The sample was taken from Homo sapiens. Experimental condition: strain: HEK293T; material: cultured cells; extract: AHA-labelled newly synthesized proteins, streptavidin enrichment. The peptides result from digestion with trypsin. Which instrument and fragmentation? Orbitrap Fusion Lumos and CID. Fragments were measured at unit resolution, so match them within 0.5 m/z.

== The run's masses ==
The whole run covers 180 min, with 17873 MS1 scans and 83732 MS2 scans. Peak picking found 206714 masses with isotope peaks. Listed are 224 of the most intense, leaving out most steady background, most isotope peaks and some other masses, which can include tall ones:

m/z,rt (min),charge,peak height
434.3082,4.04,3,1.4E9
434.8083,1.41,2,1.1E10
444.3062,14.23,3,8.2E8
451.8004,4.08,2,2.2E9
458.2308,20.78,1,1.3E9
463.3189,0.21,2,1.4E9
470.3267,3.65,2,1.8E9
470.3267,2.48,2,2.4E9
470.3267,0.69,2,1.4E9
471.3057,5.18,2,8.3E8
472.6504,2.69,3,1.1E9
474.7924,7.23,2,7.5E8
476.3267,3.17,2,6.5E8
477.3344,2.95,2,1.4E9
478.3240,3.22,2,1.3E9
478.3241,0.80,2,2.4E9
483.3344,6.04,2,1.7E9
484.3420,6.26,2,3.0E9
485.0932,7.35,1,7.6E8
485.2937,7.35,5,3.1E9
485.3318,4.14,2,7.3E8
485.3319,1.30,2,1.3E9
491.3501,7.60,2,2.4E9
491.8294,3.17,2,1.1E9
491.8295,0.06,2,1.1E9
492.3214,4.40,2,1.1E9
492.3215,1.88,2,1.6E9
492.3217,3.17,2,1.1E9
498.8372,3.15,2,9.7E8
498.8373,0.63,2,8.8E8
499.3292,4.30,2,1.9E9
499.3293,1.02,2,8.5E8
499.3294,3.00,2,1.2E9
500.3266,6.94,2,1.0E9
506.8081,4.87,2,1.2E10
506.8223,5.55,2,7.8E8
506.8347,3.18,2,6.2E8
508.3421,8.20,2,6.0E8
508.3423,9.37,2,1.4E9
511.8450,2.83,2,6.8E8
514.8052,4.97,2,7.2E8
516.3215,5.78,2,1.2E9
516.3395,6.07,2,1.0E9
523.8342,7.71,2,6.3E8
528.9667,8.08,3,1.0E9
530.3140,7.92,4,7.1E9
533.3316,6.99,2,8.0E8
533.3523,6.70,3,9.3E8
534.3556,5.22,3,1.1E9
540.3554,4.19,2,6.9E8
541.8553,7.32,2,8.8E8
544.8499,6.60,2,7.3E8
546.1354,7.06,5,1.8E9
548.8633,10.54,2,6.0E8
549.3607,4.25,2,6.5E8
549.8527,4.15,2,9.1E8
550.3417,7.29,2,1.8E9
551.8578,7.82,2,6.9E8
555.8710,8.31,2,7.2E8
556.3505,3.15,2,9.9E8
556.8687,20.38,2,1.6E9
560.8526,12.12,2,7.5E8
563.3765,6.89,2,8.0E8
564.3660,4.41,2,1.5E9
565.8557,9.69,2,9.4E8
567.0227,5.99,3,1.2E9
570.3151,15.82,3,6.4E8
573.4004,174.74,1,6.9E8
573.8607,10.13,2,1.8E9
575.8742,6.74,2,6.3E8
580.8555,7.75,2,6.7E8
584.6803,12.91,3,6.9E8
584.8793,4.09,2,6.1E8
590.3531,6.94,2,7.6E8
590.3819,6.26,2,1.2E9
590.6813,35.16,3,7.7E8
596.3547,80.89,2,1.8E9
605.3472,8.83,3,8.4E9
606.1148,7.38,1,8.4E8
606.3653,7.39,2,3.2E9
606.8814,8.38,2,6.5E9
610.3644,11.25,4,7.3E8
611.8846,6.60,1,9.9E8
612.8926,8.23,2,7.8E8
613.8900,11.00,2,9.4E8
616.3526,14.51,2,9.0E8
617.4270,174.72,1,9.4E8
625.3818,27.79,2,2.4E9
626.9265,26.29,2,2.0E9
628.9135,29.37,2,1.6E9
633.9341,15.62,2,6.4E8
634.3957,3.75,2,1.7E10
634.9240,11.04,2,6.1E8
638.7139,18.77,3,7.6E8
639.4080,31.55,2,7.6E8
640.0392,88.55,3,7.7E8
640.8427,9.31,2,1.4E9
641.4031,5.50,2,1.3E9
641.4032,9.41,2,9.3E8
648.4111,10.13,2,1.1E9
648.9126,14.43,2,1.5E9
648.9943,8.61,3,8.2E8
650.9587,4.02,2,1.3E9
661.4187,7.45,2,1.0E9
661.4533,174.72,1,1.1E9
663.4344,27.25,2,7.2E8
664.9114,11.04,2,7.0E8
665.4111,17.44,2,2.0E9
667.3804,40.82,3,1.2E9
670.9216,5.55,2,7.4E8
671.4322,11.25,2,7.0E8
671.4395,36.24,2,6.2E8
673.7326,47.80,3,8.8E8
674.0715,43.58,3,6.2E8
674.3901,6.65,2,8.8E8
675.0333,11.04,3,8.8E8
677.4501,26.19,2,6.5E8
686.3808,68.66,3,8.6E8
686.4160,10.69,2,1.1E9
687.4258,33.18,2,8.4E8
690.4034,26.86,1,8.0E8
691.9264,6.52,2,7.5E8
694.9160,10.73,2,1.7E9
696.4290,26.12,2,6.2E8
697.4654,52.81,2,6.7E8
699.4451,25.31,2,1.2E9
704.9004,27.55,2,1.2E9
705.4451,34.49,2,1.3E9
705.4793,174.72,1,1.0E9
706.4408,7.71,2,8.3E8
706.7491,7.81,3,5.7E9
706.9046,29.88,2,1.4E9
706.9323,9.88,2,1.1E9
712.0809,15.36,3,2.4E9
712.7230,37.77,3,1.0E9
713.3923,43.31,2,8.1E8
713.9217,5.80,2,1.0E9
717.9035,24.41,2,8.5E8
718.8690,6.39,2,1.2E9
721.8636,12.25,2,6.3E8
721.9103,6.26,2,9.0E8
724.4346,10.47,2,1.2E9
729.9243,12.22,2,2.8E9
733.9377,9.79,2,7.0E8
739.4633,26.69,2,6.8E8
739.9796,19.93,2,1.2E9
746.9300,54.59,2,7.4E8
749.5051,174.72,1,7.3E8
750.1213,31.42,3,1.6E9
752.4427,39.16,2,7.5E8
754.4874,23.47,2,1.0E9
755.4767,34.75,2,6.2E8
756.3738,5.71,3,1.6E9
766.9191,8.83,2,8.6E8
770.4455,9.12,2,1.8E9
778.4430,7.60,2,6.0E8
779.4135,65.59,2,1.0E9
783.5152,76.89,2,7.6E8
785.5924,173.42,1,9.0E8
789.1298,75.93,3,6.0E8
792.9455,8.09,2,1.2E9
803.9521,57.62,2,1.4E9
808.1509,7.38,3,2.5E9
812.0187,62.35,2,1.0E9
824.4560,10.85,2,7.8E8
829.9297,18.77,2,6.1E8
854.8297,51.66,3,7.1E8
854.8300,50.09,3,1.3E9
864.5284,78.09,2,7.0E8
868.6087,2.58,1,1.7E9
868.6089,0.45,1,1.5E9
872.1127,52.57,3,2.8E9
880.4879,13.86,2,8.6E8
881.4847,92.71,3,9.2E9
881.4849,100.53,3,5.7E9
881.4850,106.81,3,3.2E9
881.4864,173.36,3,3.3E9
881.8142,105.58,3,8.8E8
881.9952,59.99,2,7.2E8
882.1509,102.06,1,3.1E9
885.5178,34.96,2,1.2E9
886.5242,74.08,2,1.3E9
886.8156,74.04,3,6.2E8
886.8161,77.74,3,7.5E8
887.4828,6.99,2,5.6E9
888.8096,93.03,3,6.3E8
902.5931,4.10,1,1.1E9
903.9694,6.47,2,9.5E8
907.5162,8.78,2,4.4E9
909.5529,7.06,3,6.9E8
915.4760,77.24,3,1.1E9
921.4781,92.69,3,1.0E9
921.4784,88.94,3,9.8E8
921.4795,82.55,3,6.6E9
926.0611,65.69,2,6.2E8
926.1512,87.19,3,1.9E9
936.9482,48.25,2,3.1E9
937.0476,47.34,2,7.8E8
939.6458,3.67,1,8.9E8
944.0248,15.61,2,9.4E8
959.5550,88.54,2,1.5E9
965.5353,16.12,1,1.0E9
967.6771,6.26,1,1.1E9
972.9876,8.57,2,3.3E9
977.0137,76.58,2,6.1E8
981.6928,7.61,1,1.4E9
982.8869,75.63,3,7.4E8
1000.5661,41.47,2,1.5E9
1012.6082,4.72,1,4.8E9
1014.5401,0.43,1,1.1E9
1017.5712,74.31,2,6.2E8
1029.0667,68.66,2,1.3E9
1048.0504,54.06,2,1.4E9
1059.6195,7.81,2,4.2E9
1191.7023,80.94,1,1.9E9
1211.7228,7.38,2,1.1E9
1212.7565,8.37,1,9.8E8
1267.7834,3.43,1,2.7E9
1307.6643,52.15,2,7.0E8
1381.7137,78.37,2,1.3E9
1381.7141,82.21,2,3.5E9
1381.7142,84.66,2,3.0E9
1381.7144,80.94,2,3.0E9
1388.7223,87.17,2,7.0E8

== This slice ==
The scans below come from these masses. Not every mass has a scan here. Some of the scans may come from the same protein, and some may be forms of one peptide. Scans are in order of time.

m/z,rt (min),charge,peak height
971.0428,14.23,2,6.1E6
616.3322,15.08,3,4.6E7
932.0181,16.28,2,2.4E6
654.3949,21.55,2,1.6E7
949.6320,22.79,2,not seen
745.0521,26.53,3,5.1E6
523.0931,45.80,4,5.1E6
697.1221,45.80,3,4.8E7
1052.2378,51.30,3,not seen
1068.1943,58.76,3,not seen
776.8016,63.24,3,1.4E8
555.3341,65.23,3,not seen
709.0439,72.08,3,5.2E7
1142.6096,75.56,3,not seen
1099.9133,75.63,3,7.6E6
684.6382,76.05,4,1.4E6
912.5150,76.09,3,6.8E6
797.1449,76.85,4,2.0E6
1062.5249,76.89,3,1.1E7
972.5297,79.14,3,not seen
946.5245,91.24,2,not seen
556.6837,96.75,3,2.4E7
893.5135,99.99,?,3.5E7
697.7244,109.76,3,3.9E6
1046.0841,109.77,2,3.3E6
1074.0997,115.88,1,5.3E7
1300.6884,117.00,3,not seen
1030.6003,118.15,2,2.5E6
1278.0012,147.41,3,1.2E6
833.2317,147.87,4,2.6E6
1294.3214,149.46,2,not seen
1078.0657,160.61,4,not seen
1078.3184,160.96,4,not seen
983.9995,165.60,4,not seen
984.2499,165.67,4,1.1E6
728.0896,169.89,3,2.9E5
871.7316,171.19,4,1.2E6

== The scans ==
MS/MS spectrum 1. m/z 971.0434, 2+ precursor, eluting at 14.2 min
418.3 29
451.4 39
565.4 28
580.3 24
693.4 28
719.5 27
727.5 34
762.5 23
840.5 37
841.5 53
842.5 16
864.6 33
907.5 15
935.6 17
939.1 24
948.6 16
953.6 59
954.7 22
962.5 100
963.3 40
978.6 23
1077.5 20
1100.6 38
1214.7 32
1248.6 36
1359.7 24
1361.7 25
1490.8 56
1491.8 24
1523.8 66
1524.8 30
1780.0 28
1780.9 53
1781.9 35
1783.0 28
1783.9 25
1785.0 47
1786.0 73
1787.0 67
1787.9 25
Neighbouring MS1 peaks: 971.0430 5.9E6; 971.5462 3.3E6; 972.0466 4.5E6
Call: [+304.2071]-IFQGNVHNFEK[+304.2071]
Probability correct: 99%
Identified fragments: 962.5 prec-H2O^2, 1523.8 y10, 1490.8 b10, 841.5 y4, 451.4 y1, 1100.6 b7, 1248.6 y8, 727.5 y3, 864.6 b5, 1214.7 b8, 1524.8 y10 13C, 418.3 b1, 565.4 b2, 693.4 b3, 1361.7 b9, 580.3 y2, 1491.8 b10 13C, 1359.7 y9-NH3, 978.6 y5, 762.5 y10^2, 1077.5 y6, 935.6 a6, 842.5 y4 13C

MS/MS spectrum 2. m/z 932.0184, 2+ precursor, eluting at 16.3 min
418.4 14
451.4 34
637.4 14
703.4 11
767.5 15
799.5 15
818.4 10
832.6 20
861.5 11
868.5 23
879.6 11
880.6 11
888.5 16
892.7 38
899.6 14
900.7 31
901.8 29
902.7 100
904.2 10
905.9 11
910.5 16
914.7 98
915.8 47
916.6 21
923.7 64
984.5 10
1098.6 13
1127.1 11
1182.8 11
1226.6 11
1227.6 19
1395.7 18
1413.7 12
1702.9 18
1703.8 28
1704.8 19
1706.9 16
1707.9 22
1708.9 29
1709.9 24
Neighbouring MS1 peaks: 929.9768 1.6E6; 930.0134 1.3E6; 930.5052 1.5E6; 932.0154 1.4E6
Call: [+304.2071]-TFESSQIESVK[+304.2071]
Probability correct: 90%
Identified fragments: 451.4 y1, 1395.7 b10-NH3, 637.4 y3, 879.6 y5, 861.5 y5-H2O, 1226.6 b8, 984.5 b6

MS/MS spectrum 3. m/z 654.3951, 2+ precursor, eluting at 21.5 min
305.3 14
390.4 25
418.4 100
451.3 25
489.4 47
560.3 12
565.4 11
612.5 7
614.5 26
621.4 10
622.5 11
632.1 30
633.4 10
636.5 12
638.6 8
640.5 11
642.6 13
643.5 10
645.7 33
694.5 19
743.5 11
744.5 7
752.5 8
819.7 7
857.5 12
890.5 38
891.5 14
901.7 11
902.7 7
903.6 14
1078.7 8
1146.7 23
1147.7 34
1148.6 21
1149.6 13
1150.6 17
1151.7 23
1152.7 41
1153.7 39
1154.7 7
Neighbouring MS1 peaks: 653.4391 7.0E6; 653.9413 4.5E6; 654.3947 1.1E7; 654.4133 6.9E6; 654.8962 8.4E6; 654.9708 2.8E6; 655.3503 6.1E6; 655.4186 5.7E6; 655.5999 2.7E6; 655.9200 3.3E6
Call: not identified

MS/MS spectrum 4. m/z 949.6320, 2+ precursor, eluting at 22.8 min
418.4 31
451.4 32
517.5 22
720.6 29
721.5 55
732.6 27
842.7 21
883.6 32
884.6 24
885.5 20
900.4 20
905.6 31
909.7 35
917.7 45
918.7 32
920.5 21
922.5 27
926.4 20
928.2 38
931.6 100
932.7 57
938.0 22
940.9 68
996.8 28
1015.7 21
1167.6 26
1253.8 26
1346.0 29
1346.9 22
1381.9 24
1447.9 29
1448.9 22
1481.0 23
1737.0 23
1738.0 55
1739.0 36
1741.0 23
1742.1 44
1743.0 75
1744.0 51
Call: [+304.2071]-LVQGSILK[+304.2071]K[+304.2071]
Probability correct: 99%
Identified fragments: 940.9 prec-H2O^2, 883.6 y2, 451.4 y1, 418.4 b1, 1447.9 b8, 996.8 y3, 1253.8 y6, 1381.9 y7, 1481.0 y8, 517.5 b2, 1448.9 b8 13C, 1015.7 b7

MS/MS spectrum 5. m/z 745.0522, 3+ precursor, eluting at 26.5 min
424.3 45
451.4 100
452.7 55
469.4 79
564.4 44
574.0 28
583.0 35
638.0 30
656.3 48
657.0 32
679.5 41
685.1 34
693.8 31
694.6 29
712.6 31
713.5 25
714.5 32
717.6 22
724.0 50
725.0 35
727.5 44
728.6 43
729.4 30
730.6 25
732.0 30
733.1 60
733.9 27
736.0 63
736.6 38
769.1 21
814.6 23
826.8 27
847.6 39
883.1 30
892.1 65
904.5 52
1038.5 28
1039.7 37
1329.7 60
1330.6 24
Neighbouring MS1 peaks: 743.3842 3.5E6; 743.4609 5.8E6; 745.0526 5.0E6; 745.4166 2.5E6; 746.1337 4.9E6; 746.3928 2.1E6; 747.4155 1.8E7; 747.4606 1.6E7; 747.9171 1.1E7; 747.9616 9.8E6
Call: [+304.2071]-EEDTSNTTFGPADLK[+304.2071]
Probability correct: 90%
Identified fragments: 451.4 y1, 892.1 b14^2, 1329.7 b9, 904.5 y6, 656.3 b9-H2O^2, 424.3 y5^2, 564.4 y2, 679.5 y3, 847.6 y5, 583.0 b8-H2O^2, 693.8 b10^2, 883.1 b14-H2O^2, 1330.6 b9 13C, 769.1 b12-H2O^2

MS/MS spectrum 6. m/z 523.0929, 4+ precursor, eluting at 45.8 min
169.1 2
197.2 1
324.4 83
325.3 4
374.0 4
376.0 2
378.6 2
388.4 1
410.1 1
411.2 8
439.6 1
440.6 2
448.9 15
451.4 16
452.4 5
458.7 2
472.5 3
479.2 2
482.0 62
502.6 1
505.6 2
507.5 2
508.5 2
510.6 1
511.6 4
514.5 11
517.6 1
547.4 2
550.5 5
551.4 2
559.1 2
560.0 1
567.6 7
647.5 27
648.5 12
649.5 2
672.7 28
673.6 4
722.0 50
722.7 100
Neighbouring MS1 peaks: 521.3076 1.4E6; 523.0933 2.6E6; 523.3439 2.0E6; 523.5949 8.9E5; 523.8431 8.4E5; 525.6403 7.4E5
Call: [+304.2071]-K[+304.2071]GPELPLVPVK[+304.2071]
Probability correct: 99%
Identified fragments: 324.4 y3^2, 722.0 b8^2, 672.7 b7^2, 647.5 y3, 451.4 y1, 567.6 b5^2, 452.4 y1 13C, 550.5 y2, 374.0 y4^2, 479.2 y6^2, 551.4 y2 13C

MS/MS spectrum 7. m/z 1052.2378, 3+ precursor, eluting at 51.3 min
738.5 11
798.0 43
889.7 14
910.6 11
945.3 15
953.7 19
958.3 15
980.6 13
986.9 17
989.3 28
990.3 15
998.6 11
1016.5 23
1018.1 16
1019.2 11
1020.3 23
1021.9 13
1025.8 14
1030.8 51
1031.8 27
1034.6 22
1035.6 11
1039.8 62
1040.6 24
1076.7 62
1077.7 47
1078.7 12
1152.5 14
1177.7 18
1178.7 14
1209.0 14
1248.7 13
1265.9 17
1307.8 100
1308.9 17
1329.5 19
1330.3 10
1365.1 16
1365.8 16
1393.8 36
Call: [+304.2071]-HELLLGAGSGPGAGQQQ[+0.9840]ATPGALLQAGPPR
Probability correct: 40%
Close rivals: [+304.2071]-HELLLGAGSGPGAGQQ[+0.9840]QATPGALLQAGPPR - 20%; [+304.2071]-HELLLGAGSGPGAGQ[+0.9840]QQATPGALLQAGPPR - 20%
Identified fragments for the leading candidate: 1039.8 b19^2, 1076.7 y11, 1030.8 y22^2, 1077.7 y11 13C, 1393.8 b12 or b27^2, 1177.7 y12, 986.9 y21^2, 1265.9 b24^2, 1365.1 b26^2, 945.3 b17-H2O^2, 1178.7 y12 13C, 889.7 b16^2, 980.6 b18-H2O^2, 1248.7 y13, 910.6 b5, 738.5 y7

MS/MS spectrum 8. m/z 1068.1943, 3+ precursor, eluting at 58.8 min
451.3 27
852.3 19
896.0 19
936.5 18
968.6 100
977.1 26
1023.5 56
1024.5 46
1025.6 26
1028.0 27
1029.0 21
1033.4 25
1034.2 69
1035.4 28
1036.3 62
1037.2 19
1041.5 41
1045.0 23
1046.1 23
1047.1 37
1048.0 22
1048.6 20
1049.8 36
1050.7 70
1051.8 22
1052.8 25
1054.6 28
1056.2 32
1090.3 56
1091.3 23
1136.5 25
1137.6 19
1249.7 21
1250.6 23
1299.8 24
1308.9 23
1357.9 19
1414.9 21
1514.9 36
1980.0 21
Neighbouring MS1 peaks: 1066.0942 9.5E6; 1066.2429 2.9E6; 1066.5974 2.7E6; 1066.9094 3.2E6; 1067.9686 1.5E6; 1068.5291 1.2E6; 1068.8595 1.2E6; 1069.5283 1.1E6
Call: [+304.2071]-GHADSVTGLSLSSEGSYLLSNAM[+15.9949]DNTVR via the M+1 peak
Probability correct: 35%
Identified fragments: 1090.3 b19^2, 1023.5 y9, 1024.5 y9 13C, 977.1 b17^2, 1136.5 y10, 1033.4 b18^2, 1299.8 b23^2, 1249.7 y11, 1137.6 y10 13C, 852.3 b15^2, 936.5 y8

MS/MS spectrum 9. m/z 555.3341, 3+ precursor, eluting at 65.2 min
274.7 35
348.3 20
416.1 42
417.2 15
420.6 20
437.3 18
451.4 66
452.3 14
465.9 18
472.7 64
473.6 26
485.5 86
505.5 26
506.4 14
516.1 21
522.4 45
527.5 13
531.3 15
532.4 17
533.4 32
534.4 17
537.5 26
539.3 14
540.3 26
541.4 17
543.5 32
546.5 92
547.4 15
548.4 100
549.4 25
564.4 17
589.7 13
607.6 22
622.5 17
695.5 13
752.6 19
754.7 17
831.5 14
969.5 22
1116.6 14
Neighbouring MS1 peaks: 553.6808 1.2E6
Call: [+304.2071]-DIPPLEFPK[+304.2071]
Probability correct: 99%
Identified fragments: 548.4 y2, 485.5 b6^2, 451.4 y1, 274.7 y2^2, 533.4 b2, 549.4 y2 13C, 969.5 b6, 607.6 b8^2, 348.3 y3^2, 531.3 y2-NH3, 452.3 y1 13C, 1116.6 b7, 695.5 y3

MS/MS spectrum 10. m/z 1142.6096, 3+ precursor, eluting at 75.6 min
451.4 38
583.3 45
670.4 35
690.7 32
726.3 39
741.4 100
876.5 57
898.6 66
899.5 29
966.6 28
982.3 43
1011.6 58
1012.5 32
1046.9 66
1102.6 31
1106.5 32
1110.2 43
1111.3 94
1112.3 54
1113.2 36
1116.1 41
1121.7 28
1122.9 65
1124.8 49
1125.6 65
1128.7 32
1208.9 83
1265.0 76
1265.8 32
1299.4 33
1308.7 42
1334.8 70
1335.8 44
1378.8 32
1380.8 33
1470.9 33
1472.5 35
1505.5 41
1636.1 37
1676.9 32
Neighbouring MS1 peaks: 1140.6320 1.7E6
Call: [+304.2071]-LPGHAGSINEVAFH[+15.9949]PDEPIIISASSDK[+304.2071]
Probability correct: 20%
Close rivals: [+304.2071]-LPGH[+15.9949]AGSINEVAFHPDEPIIISASSDK[+304.2071] - 5%; [+304.2071]-LP[+15.9949]GHAGSINEVAFHPDEPIIISASSDK[+304.2071] - 5%
Identified fragments for the leading candidate: 1265.0 b21^2, 1334.8 y10, 898.6 y6, 1046.9 b17^2, 1011.6 y7, 1124.8 y8, 1335.8 y10 13C, 982.3 b16^2, 1308.7 b22^2, 451.4 y1, 1012.5 y7 13C, 690.7 b11^2, 899.5 y6 13C

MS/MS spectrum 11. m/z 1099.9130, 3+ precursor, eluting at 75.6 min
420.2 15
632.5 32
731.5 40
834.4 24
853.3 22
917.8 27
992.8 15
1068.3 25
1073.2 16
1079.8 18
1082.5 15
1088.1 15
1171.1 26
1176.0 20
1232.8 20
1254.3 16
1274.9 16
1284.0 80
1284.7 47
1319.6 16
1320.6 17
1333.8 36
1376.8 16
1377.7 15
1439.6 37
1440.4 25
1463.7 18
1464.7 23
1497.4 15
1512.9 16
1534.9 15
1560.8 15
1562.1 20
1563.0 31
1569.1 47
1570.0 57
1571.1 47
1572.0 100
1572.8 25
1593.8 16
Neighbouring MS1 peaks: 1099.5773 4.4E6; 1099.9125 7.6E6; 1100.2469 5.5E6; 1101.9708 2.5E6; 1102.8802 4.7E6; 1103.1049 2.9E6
Call: [+304.2071]-DLVVPEK[+304.2071]WEESGPQ[+0.9840]FITNSEEVR
Probability correct: 80%
Identified fragments: 1284.0 y19^2, 731.5 b4, 1439.6 y22^2, 1333.8 y20^2, 632.5 b3, 917.8 b10^2, 1171.1 y17^2, 834.4 y7, 1464.7 y13, 1232.8 b16^2, 1176.0 b15^2, 1320.6 y11, 1593.8 y14, 1512.9 b21^2, 420.2 b1

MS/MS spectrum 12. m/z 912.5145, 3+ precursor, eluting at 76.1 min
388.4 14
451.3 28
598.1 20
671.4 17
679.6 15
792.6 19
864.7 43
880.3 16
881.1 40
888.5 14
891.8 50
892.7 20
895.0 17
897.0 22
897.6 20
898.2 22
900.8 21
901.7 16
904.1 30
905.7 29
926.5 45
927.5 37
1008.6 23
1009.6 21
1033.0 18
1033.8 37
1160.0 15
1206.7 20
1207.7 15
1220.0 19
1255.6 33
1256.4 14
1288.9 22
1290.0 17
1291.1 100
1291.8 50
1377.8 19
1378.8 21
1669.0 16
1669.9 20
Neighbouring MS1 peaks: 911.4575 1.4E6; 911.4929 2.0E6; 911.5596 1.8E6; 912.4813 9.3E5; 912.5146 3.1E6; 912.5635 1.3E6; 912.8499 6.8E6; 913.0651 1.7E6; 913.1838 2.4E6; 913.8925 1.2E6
Call: [+304.2071]-IFNITDNAAIK[+304.2071]PGTPLYAAH
Probability correct: 99%
Identified fragments: 1291.1 b19^2, 926.5 y9, 864.7 y14^2, 1255.6 b18^2, 905.7 b11^2, 1008.6 b6, 897.0 b11-NH3^2 or b11-H2O^2, 1377.8 b10, 1220.0 b17^2, 792.6 b4, 1033.0 b14^2, 671.4 y6, 1160.0 y19^2, 679.6 b3

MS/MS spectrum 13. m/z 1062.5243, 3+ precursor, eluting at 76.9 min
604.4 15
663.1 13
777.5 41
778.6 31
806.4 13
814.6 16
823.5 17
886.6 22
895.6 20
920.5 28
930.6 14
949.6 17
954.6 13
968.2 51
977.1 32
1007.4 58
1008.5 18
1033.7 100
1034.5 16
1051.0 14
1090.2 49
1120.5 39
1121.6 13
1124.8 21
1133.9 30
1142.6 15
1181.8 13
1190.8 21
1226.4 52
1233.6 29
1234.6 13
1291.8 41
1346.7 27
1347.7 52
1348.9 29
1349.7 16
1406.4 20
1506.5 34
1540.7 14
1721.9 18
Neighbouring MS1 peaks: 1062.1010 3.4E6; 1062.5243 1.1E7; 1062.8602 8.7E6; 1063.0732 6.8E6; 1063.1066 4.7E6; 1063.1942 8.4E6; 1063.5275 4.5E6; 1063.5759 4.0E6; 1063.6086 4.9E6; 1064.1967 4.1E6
Call: [+304.2071]-GHADSVTGLSLSSEGSYLLSNAMDNTVR
Probability correct: 90%
Identified fragments: 1033.7 b18^2, 1007.4 y9, 1226.4 b22^2, 968.2 b17-H2O^2, 1090.2 b19^2, 1291.8 b23^2, 1120.5 y10, 1506.5 b27^2, 977.1 b17^2, 1133.9 b20^2, 1233.6 y11, 920.5 y8, 886.6 b16-H2O^2, 1190.8 b21^2, 1124.8 b20-H2O^2 or b9-H2O, 895.6 b16^2, 1406.4 b25^2, 1008.5 y9 13C, 823.5 b14^2, 814.6 b14-H2O^2, 1142.6 b9, 604.4 y5, 1540.7 y14, 1121.6 y10 13C, 806.4 y7, 954.6 b7-H2O, 1181.8 b21-H2O^2, 1234.6 y11 13C

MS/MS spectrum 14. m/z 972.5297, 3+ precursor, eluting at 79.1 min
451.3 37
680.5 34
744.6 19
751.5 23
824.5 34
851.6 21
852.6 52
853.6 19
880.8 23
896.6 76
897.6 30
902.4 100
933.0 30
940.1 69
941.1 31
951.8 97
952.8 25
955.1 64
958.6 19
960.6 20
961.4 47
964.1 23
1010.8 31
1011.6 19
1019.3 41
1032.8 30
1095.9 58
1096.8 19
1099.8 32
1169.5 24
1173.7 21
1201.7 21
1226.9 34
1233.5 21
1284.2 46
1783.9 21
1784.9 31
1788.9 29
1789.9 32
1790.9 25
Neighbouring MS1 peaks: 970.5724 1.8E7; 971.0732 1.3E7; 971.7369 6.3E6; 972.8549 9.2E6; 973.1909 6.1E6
Call: VIHDNFGIVEGLM[+15.9949]TTVHAITATQK[+304.2071]
Probability correct: 85%
Identified fragments: 896.6 b8 or y14^2, 1095.9 y18^2, 852.6 y5, 961.4 y15^2, 451.3 y1, 680.5 y3, 1010.8 y16^2, 1032.8 b19^2, 1169.5 y19^2 or b22^2, 751.5 y4, 1173.7 y8, 1233.5 b23^2, 853.6 y5 13C

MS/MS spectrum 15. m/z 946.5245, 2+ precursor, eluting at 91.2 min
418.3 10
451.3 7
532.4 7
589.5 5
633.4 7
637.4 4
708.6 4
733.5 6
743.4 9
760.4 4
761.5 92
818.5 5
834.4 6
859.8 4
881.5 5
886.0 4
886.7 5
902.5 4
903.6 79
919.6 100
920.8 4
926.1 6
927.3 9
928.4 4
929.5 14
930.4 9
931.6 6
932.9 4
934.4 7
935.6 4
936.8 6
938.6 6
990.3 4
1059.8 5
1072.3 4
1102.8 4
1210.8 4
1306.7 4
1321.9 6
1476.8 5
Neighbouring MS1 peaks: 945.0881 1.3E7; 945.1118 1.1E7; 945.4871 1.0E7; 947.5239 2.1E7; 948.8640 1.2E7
Call: [+304.2071]-NEGSPSPRQSPK[+304.2071]
Probability correct: 60%
Identified fragments: 919.6 y5, 761.5 a5, 451.3 y1, 920.8 y5 13C, 902.5 y5-NH3

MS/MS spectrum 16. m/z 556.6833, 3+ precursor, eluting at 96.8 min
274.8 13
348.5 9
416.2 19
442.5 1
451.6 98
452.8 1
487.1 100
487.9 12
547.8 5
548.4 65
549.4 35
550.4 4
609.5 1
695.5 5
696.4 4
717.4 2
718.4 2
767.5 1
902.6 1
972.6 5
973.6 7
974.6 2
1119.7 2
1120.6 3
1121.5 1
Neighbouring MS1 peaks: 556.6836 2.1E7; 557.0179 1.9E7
Call: none found

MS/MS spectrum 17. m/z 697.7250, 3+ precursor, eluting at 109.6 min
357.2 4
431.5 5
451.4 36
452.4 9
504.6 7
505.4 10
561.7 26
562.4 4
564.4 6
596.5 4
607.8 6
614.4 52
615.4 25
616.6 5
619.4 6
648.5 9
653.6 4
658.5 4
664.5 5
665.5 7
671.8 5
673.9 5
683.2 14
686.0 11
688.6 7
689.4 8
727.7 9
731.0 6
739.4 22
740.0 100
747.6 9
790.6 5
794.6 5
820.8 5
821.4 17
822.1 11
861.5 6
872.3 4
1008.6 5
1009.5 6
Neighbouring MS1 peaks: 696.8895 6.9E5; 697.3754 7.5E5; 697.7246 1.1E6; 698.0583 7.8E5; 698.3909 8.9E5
Call: [+304.2071]-EQLDAFIDQLYK[+304.2071]
Probability correct: 99%
Identified fragments: 614.4 y2, 451.4 y1, 561.7 b7^2, 615.4 y2 13C, 739.4 b10^2, 683.2 b9^2, 452.4 y1 13C, 727.7 y3, 861.5 b5, 1008.6 b6, 673.9 b9-H2O^2, 790.6 b4, 596.5 y2-H2O, 658.5 b3-NH3

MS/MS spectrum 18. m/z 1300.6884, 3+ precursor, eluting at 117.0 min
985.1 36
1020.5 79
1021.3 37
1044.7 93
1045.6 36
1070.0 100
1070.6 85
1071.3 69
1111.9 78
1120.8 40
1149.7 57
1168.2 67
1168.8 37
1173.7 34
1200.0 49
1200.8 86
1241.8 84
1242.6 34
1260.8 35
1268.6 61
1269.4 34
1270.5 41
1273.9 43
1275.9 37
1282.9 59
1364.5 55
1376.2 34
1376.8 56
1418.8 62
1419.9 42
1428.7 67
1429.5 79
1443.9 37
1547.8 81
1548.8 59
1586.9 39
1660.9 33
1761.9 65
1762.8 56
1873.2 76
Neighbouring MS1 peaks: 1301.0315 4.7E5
Call: [+304.2071]-LSQTSNVDK[+304.2071]EEEAVTIEMNEPVQLTFALR
Probability correct: 90%
Identified fragments: 1070.0 b14^2, 1044.7 y9, 1241.8 b17^2, 1547.8 y13, 1428.7 b20^2, 1761.9 y15, 1418.8 y12, 1548.8 y13 13C, 1149.7 b8, 1762.8 y15 13C, 1364.5 b19^2, 1419.9 y12 13C, 1120.8 b15^2, 985.1 b12^2, 1045.6 y9 13C, 1376.2 y21^2, 1173.7 y10, 1660.9 y14

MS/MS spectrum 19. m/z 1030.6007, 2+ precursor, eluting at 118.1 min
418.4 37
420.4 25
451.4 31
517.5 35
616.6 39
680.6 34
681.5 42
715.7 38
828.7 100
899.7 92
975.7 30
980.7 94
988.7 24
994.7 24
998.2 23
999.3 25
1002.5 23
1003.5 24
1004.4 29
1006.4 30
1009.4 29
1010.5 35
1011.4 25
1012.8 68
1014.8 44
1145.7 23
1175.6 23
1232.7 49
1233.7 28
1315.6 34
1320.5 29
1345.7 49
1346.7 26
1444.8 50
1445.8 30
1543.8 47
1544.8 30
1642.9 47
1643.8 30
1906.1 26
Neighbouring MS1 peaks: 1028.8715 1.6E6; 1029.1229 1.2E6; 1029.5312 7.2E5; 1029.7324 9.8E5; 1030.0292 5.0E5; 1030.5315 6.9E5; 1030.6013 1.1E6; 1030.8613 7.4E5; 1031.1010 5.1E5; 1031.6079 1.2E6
Call: [+304.2071]-LVVVISNIESGEVLER
Probability correct: 99%
Identified fragments: 828.7 b5, 1012.8 b7-NH3, 1444.8 y13, 1345.7 y12, 1232.7 y11, 1543.8 y14, 1642.9 y15, 616.6 b3, 715.7 b4, 418.4 b1, 517.5 b2, 1643.8 y15 13C, 1445.8 y13 13C, 1233.7 y11 13C, 1346.7 y12 13C, 1145.7 y10

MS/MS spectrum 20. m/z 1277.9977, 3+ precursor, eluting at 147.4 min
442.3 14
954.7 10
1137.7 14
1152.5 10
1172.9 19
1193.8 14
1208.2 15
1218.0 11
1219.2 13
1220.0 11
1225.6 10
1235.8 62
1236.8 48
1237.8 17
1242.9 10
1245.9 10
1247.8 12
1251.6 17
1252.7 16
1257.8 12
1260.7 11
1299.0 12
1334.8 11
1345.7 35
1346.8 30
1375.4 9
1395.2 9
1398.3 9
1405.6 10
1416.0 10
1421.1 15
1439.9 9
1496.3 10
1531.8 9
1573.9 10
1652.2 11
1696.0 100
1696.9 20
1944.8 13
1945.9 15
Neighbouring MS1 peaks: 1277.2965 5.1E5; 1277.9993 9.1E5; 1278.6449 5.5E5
Call: not identified

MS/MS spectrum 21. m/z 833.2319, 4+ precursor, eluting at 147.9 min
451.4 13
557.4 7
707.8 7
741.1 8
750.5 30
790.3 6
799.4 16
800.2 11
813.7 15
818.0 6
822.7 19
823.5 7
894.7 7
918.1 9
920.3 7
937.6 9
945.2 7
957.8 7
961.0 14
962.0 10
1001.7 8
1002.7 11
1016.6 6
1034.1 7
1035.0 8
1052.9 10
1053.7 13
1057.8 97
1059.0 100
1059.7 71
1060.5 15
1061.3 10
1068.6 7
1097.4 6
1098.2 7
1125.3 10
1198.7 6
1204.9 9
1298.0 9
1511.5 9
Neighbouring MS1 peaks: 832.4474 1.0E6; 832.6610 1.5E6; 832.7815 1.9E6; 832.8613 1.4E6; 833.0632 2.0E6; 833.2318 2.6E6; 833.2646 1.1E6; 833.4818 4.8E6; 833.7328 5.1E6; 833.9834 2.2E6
Call: [+304.2071]-K[+304.2071]GETIFVERPLVAAQFLWNALYR
Probability correct: 90%
Identified fragments: 750.5 b15^3, 799.4 b16^3, 1060.5 b14^2, 451.4 y3, 1052.9 b22^3, 1097.4 y18^2, 1198.7 b16^2

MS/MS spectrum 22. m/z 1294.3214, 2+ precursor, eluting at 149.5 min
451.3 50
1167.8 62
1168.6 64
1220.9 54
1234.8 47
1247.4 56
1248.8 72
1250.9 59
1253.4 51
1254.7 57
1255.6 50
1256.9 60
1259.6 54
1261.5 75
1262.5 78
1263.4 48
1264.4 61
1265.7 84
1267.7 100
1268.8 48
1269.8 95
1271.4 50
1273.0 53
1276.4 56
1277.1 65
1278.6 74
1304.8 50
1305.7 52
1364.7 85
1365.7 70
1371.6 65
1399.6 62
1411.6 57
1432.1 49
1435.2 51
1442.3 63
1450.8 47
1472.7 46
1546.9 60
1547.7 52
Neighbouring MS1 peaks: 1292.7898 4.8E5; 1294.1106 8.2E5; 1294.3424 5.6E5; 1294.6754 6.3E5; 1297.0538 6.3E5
Call: not identified

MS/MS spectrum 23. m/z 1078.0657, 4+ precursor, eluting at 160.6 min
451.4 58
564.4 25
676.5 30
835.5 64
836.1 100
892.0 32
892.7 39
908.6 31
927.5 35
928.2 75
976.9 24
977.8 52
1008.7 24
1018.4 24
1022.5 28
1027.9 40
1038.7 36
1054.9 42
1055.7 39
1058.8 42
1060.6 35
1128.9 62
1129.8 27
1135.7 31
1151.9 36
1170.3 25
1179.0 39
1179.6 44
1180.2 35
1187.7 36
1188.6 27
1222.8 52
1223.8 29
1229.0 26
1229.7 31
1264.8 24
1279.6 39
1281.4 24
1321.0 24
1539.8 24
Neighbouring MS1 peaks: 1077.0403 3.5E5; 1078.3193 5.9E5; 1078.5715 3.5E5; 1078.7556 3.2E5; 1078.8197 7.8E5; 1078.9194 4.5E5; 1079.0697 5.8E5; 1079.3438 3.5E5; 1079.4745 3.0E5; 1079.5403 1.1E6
Call: [+304.2071]-AAIQTFQNTYQVLAVTFNDTSDQIISGGIDNDIK[+304.2071]
Probability correct: 90%
Identified fragments: 1128.9 y18^2, 451.4 y1, 1222.8 y9, 1054.9 y17^2, 1179.0 y19^2, 908.6 y5, 1135.7 y8, 1223.8 y9 13C, 1229.0 y20^2, 564.4 y2, 1170.3 y19-H2O^2, 1321.0 y22^2

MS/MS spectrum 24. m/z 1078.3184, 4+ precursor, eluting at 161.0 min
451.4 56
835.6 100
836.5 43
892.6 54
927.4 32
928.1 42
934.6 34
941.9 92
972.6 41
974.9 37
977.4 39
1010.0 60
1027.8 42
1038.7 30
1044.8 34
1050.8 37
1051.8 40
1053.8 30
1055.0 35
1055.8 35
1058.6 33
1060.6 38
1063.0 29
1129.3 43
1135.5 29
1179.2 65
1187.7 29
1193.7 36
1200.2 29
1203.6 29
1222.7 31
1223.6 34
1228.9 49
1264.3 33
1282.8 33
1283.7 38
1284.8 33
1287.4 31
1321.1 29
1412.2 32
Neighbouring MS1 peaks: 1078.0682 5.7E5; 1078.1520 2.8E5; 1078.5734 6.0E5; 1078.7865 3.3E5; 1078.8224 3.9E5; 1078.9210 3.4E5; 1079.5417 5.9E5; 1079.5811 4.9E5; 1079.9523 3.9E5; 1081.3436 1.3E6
Call: [+304.2071]-AAIQTFQNTYQVLAVTFNDTSDQIISGGIDNDIK[+304.2071] via the M+1 peak
Probability correct: 45%
Identified fragments: 1179.2 y19^2, 451.4 y1, 1228.9 y20^2, 1055.0 y17^2, 1264.3 y21^2, 1222.7 y9, 1321.1 y22^2, 1135.5 y8

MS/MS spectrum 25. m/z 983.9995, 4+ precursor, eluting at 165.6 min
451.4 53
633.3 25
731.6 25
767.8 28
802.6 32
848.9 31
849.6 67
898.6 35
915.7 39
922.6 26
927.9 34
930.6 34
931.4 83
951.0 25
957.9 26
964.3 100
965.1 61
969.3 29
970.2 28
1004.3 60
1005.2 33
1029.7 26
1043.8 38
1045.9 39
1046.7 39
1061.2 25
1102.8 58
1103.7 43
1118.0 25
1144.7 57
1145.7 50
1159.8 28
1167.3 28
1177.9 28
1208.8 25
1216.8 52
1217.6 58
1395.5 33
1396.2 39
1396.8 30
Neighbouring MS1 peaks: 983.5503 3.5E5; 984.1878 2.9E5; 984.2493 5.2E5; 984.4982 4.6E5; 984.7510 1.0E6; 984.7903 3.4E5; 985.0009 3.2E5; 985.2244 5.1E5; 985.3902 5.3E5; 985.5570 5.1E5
Call: [+304.2071]-VDIVAINDPFIDLNYMVYM[+15.9949]FQYDSTHGK[+304.2071]
Probability correct: 85%
Identified fragments: 1004.3 b15^2, 1102.8 y15^2, 1144.7 b8, 451.4 y1, 1216.8 y17^2, 1145.7 b8 13C, 915.7 b6, 1045.9 y14^2, 1395.5 y20^2, 802.6 b5, 969.3 y21^3, 922.6 b14^2, 1029.7 b7, 731.6 b4

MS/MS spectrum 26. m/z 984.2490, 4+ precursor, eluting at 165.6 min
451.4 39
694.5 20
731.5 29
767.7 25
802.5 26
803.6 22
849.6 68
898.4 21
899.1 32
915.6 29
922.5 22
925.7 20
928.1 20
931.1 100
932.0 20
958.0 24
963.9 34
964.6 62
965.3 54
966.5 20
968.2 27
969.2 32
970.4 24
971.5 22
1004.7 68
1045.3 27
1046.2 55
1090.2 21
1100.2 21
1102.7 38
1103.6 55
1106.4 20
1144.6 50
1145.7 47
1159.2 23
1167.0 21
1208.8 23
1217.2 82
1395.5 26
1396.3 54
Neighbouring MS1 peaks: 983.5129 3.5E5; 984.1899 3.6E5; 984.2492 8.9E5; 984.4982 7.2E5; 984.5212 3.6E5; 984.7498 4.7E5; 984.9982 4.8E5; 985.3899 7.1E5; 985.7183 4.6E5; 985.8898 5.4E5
Call: [+304.2071]-VDIVAINDPFIDLNYMVYM[+15.9949]FQYDSTHGK[+304.2071] via the M+1 peak
Probability correct: 65%
Close rivals: [+304.2071]-VDIVAINDPFIDLNYMVYM[+15.9949]FQ[+0.9840]YDSTHGK[+304.2071] - 15%
Identified fragments for the leading candidate: 1144.6 b8, 451.4 y1, 1102.7 y15^2, 963.9 y13^2, 969.2 y21^3, 731.5 b4, 915.6 b6, 802.5 b5, 1395.5 y20^2, 1159.2 y16^2, 922.5 b14^2, 898.4 y19^3 or y12^2

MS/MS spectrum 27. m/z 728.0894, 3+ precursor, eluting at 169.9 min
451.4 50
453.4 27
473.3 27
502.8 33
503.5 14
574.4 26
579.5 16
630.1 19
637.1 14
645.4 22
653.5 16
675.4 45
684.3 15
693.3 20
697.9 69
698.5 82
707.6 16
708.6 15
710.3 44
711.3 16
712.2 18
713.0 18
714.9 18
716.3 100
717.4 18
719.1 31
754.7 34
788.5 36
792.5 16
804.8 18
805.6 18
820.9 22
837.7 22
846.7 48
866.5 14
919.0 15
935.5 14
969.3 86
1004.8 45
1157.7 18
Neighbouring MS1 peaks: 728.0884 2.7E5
Call: [+304.2071]-VLQFLVDQFLTTNIAR
Probability correct: 99%
Identified fragments: 969.3 b14^2, 697.9 b9^2, 846.7 b12-H2O^2, 675.4 y6, 1004.8 b15^2 or b6, 788.5 y7, 754.7 b10^2, 473.3 y4, 574.4 y5, 645.4 b3, 792.5 b4, 935.5 y8

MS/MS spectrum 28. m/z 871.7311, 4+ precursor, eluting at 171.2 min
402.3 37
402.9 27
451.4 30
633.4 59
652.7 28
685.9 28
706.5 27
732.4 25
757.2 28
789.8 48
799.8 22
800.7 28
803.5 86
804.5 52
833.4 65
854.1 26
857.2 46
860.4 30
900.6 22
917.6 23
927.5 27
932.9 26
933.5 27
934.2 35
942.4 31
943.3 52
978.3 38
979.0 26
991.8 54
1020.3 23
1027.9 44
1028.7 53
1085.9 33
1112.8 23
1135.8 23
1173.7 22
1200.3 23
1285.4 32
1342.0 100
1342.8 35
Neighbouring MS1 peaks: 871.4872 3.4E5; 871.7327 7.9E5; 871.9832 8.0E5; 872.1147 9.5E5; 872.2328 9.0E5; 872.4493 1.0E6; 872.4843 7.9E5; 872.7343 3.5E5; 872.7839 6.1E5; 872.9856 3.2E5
Call: [+304.2071]-LAQAMETALAHLESLAVDVEVANPPASK[+304.2071]
Probability correct: 90%
Identified fragments: 803.5 y5, 804.5 y5 13C, 1027.9 b17^2, 978.3 b16^2, 402.3 y5^2, 942.4 b15^2, 451.4 y1, 706.5 y4, 917.6 y6, 900.6 y6-NH3, 1173.7 y20-H2O^2

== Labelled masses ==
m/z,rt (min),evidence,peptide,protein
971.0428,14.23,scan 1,[+304.2071]-IFQGNVHNFEK[+304.2071],SNRNP40
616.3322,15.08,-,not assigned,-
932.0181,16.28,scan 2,[+304.2071]-TFESSQIESVK[+304.2071],ZC3H13
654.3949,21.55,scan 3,not assigned,-
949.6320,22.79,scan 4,[+304.2071]-LVQGSILK[+304.2071]K[+304.2071],PCNA
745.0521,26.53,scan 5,[+304.2071]-EEDTSNTTFGPADLK[+304.2071],BPTF
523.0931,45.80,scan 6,[+304.2071]-K[+304.2071]GPELPLVPVK[+304.2071],SNRNP40
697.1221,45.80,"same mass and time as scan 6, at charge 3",[+304.2071]-K[+304.2071]GPELPLVPVK[+304.2071],SNRNP40
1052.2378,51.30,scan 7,[+304.2071]-HELLLGAGSGPGAGQQQ[+0.9840]ATPGALLQAGPPR (only a guess),"SNRNP40, if the peptide is right"
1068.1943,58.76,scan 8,[+304.2071]-GHADSVTGLSLSSEGSYLLSNAM[+15.9949]DNTVR via the M+1 peak (only a guess),"SNRNP40, if the peptide is right"
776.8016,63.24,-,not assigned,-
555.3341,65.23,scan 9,[+304.2071]-DIPPLEFPK[+304.2071],BPTF
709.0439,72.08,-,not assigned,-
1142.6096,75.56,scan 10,[+304.2071]-LPGHAGSINEVAFH[+15.9949]PDEPIIISASSDK[+304.2071] (only a guess),"SNRNP40, if the peptide is right"
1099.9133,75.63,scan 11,[+304.2071]-DLVVPEK[+304.2071]WEESGPQ[+0.9840]FITNSEEVR (uncertain),"MAD2L1, if the peptide is right"
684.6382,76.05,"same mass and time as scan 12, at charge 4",[+304.2071]-IFNITDNAAIK[+304.2071]PGTPLYAAH,MRPL3
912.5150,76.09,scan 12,[+304.2071]-IFNITDNAAIK[+304.2071]PGTPLYAAH,MRPL3
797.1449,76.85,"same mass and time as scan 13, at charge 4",[+304.2071]-GHADSVTGLSLSSEGSYLLSNAMDNTVR,SNRNP40
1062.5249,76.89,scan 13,[+304.2071]-GHADSVTGLSLSSEGSYLLSNAMDNTVR,SNRNP40
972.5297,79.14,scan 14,VIHDNFGIVEGLM[+15.9949]TTVHAITATQK[+304.2071],GAPDH
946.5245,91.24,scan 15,[+304.2071]-NEGSPSPRQSPK[+304.2071] (uncertain),"ZC3H13, if the peptide is right"
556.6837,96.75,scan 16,not assigned,-
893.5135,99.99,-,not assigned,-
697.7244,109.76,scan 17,[+304.2071]-EQLDAFIDQLYK[+304.2071],SMYD5
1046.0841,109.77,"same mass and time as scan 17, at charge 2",[+304.2071]-EQLDAFIDQLYK[+304.2071],SMYD5
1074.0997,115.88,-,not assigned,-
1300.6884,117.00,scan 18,[+304.2071]-LSQTSNVDK[+304.2071]EEEAVTIEMNEPVQLTFALR,PCNA
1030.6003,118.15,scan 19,[+304.2071]-LVVVISNIESGEVLER,MAD2L1
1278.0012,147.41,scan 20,not assigned,-
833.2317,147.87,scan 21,[+304.2071]-K[+304.2071]GETIFVERPLVAAQFLWNALYR,SMYD5
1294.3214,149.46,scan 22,not assigned,-
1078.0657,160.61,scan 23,[+304.2071]-AAIQTFQNTYQVLAVTFNDTSDQIISGGIDNDIK[+304.2071],SNRNP40
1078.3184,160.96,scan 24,[+304.2071]-AAIQTFQNTYQVLAVTFNDTSDQIISGGIDNDIK[+304.2071] via the M+1 peak (only a guess),"SNRNP40, if the peptide is right"
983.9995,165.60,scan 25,[+304.2071]-VDIVAINDPFIDLNYMVYM[+15.9949]FQYDSTHGK[+304.2071],GAPDH
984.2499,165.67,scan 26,[+304.2071]-VDIVAINDPFIDLNYMVYM[+15.9949]FQYDSTHGK[+304.2071] via the M+1 peak (uncertain),"GAPDH, if the peptide is right"
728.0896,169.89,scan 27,[+304.2071]-VLQFLVDQFLTTNIAR,BPTF
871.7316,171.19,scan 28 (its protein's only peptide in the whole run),[+304.2071]-LAQAMETALAHLESLAVDVEVANPPASK[+304.2071],PJA1 (or a close relative) (rests on one peptide)

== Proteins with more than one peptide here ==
- Scans 1, 6, 13 and 23: 4 peptides of U5 small nuclear ribonucleoprotein 40 kDa protein (SNRNP40, Q96DI7). These scans cover residues 8-18, 185-218, 233-260 and 276-286 of its 357 residues. Scans 7, 8, 10 and 24 may belong here too.
- Scans 4 and 18: 2 peptides of Proliferating cell nuclear antigen (PCNA, P12004). These scans cover residues 6-14 and 182-210 of its 261 residues.
- Scans 5, 9 and 27: 3 peptides of Nucleosome-remodeling factor subunit BPTF (BPTF, Q12830). These scans cover residues 223-231, 297-311 and 363-378 of its 3046 residues.
- Scans 14 and 25: 2 peptides of Glyceraldehyde-3-phosphate dehydrogenase (GAPDH, P04406). These scans cover residues 28-55 and 163-186 of its 335 residues. Scan 26 may belong here too.
- Scans 17 and 21: 2 peptides of Protein-lysine N-trimethyltransferase SMYD5 (SMYD5, Q6GMV2). These scans cover residues 44-66 and 279-290 of its 418 residues.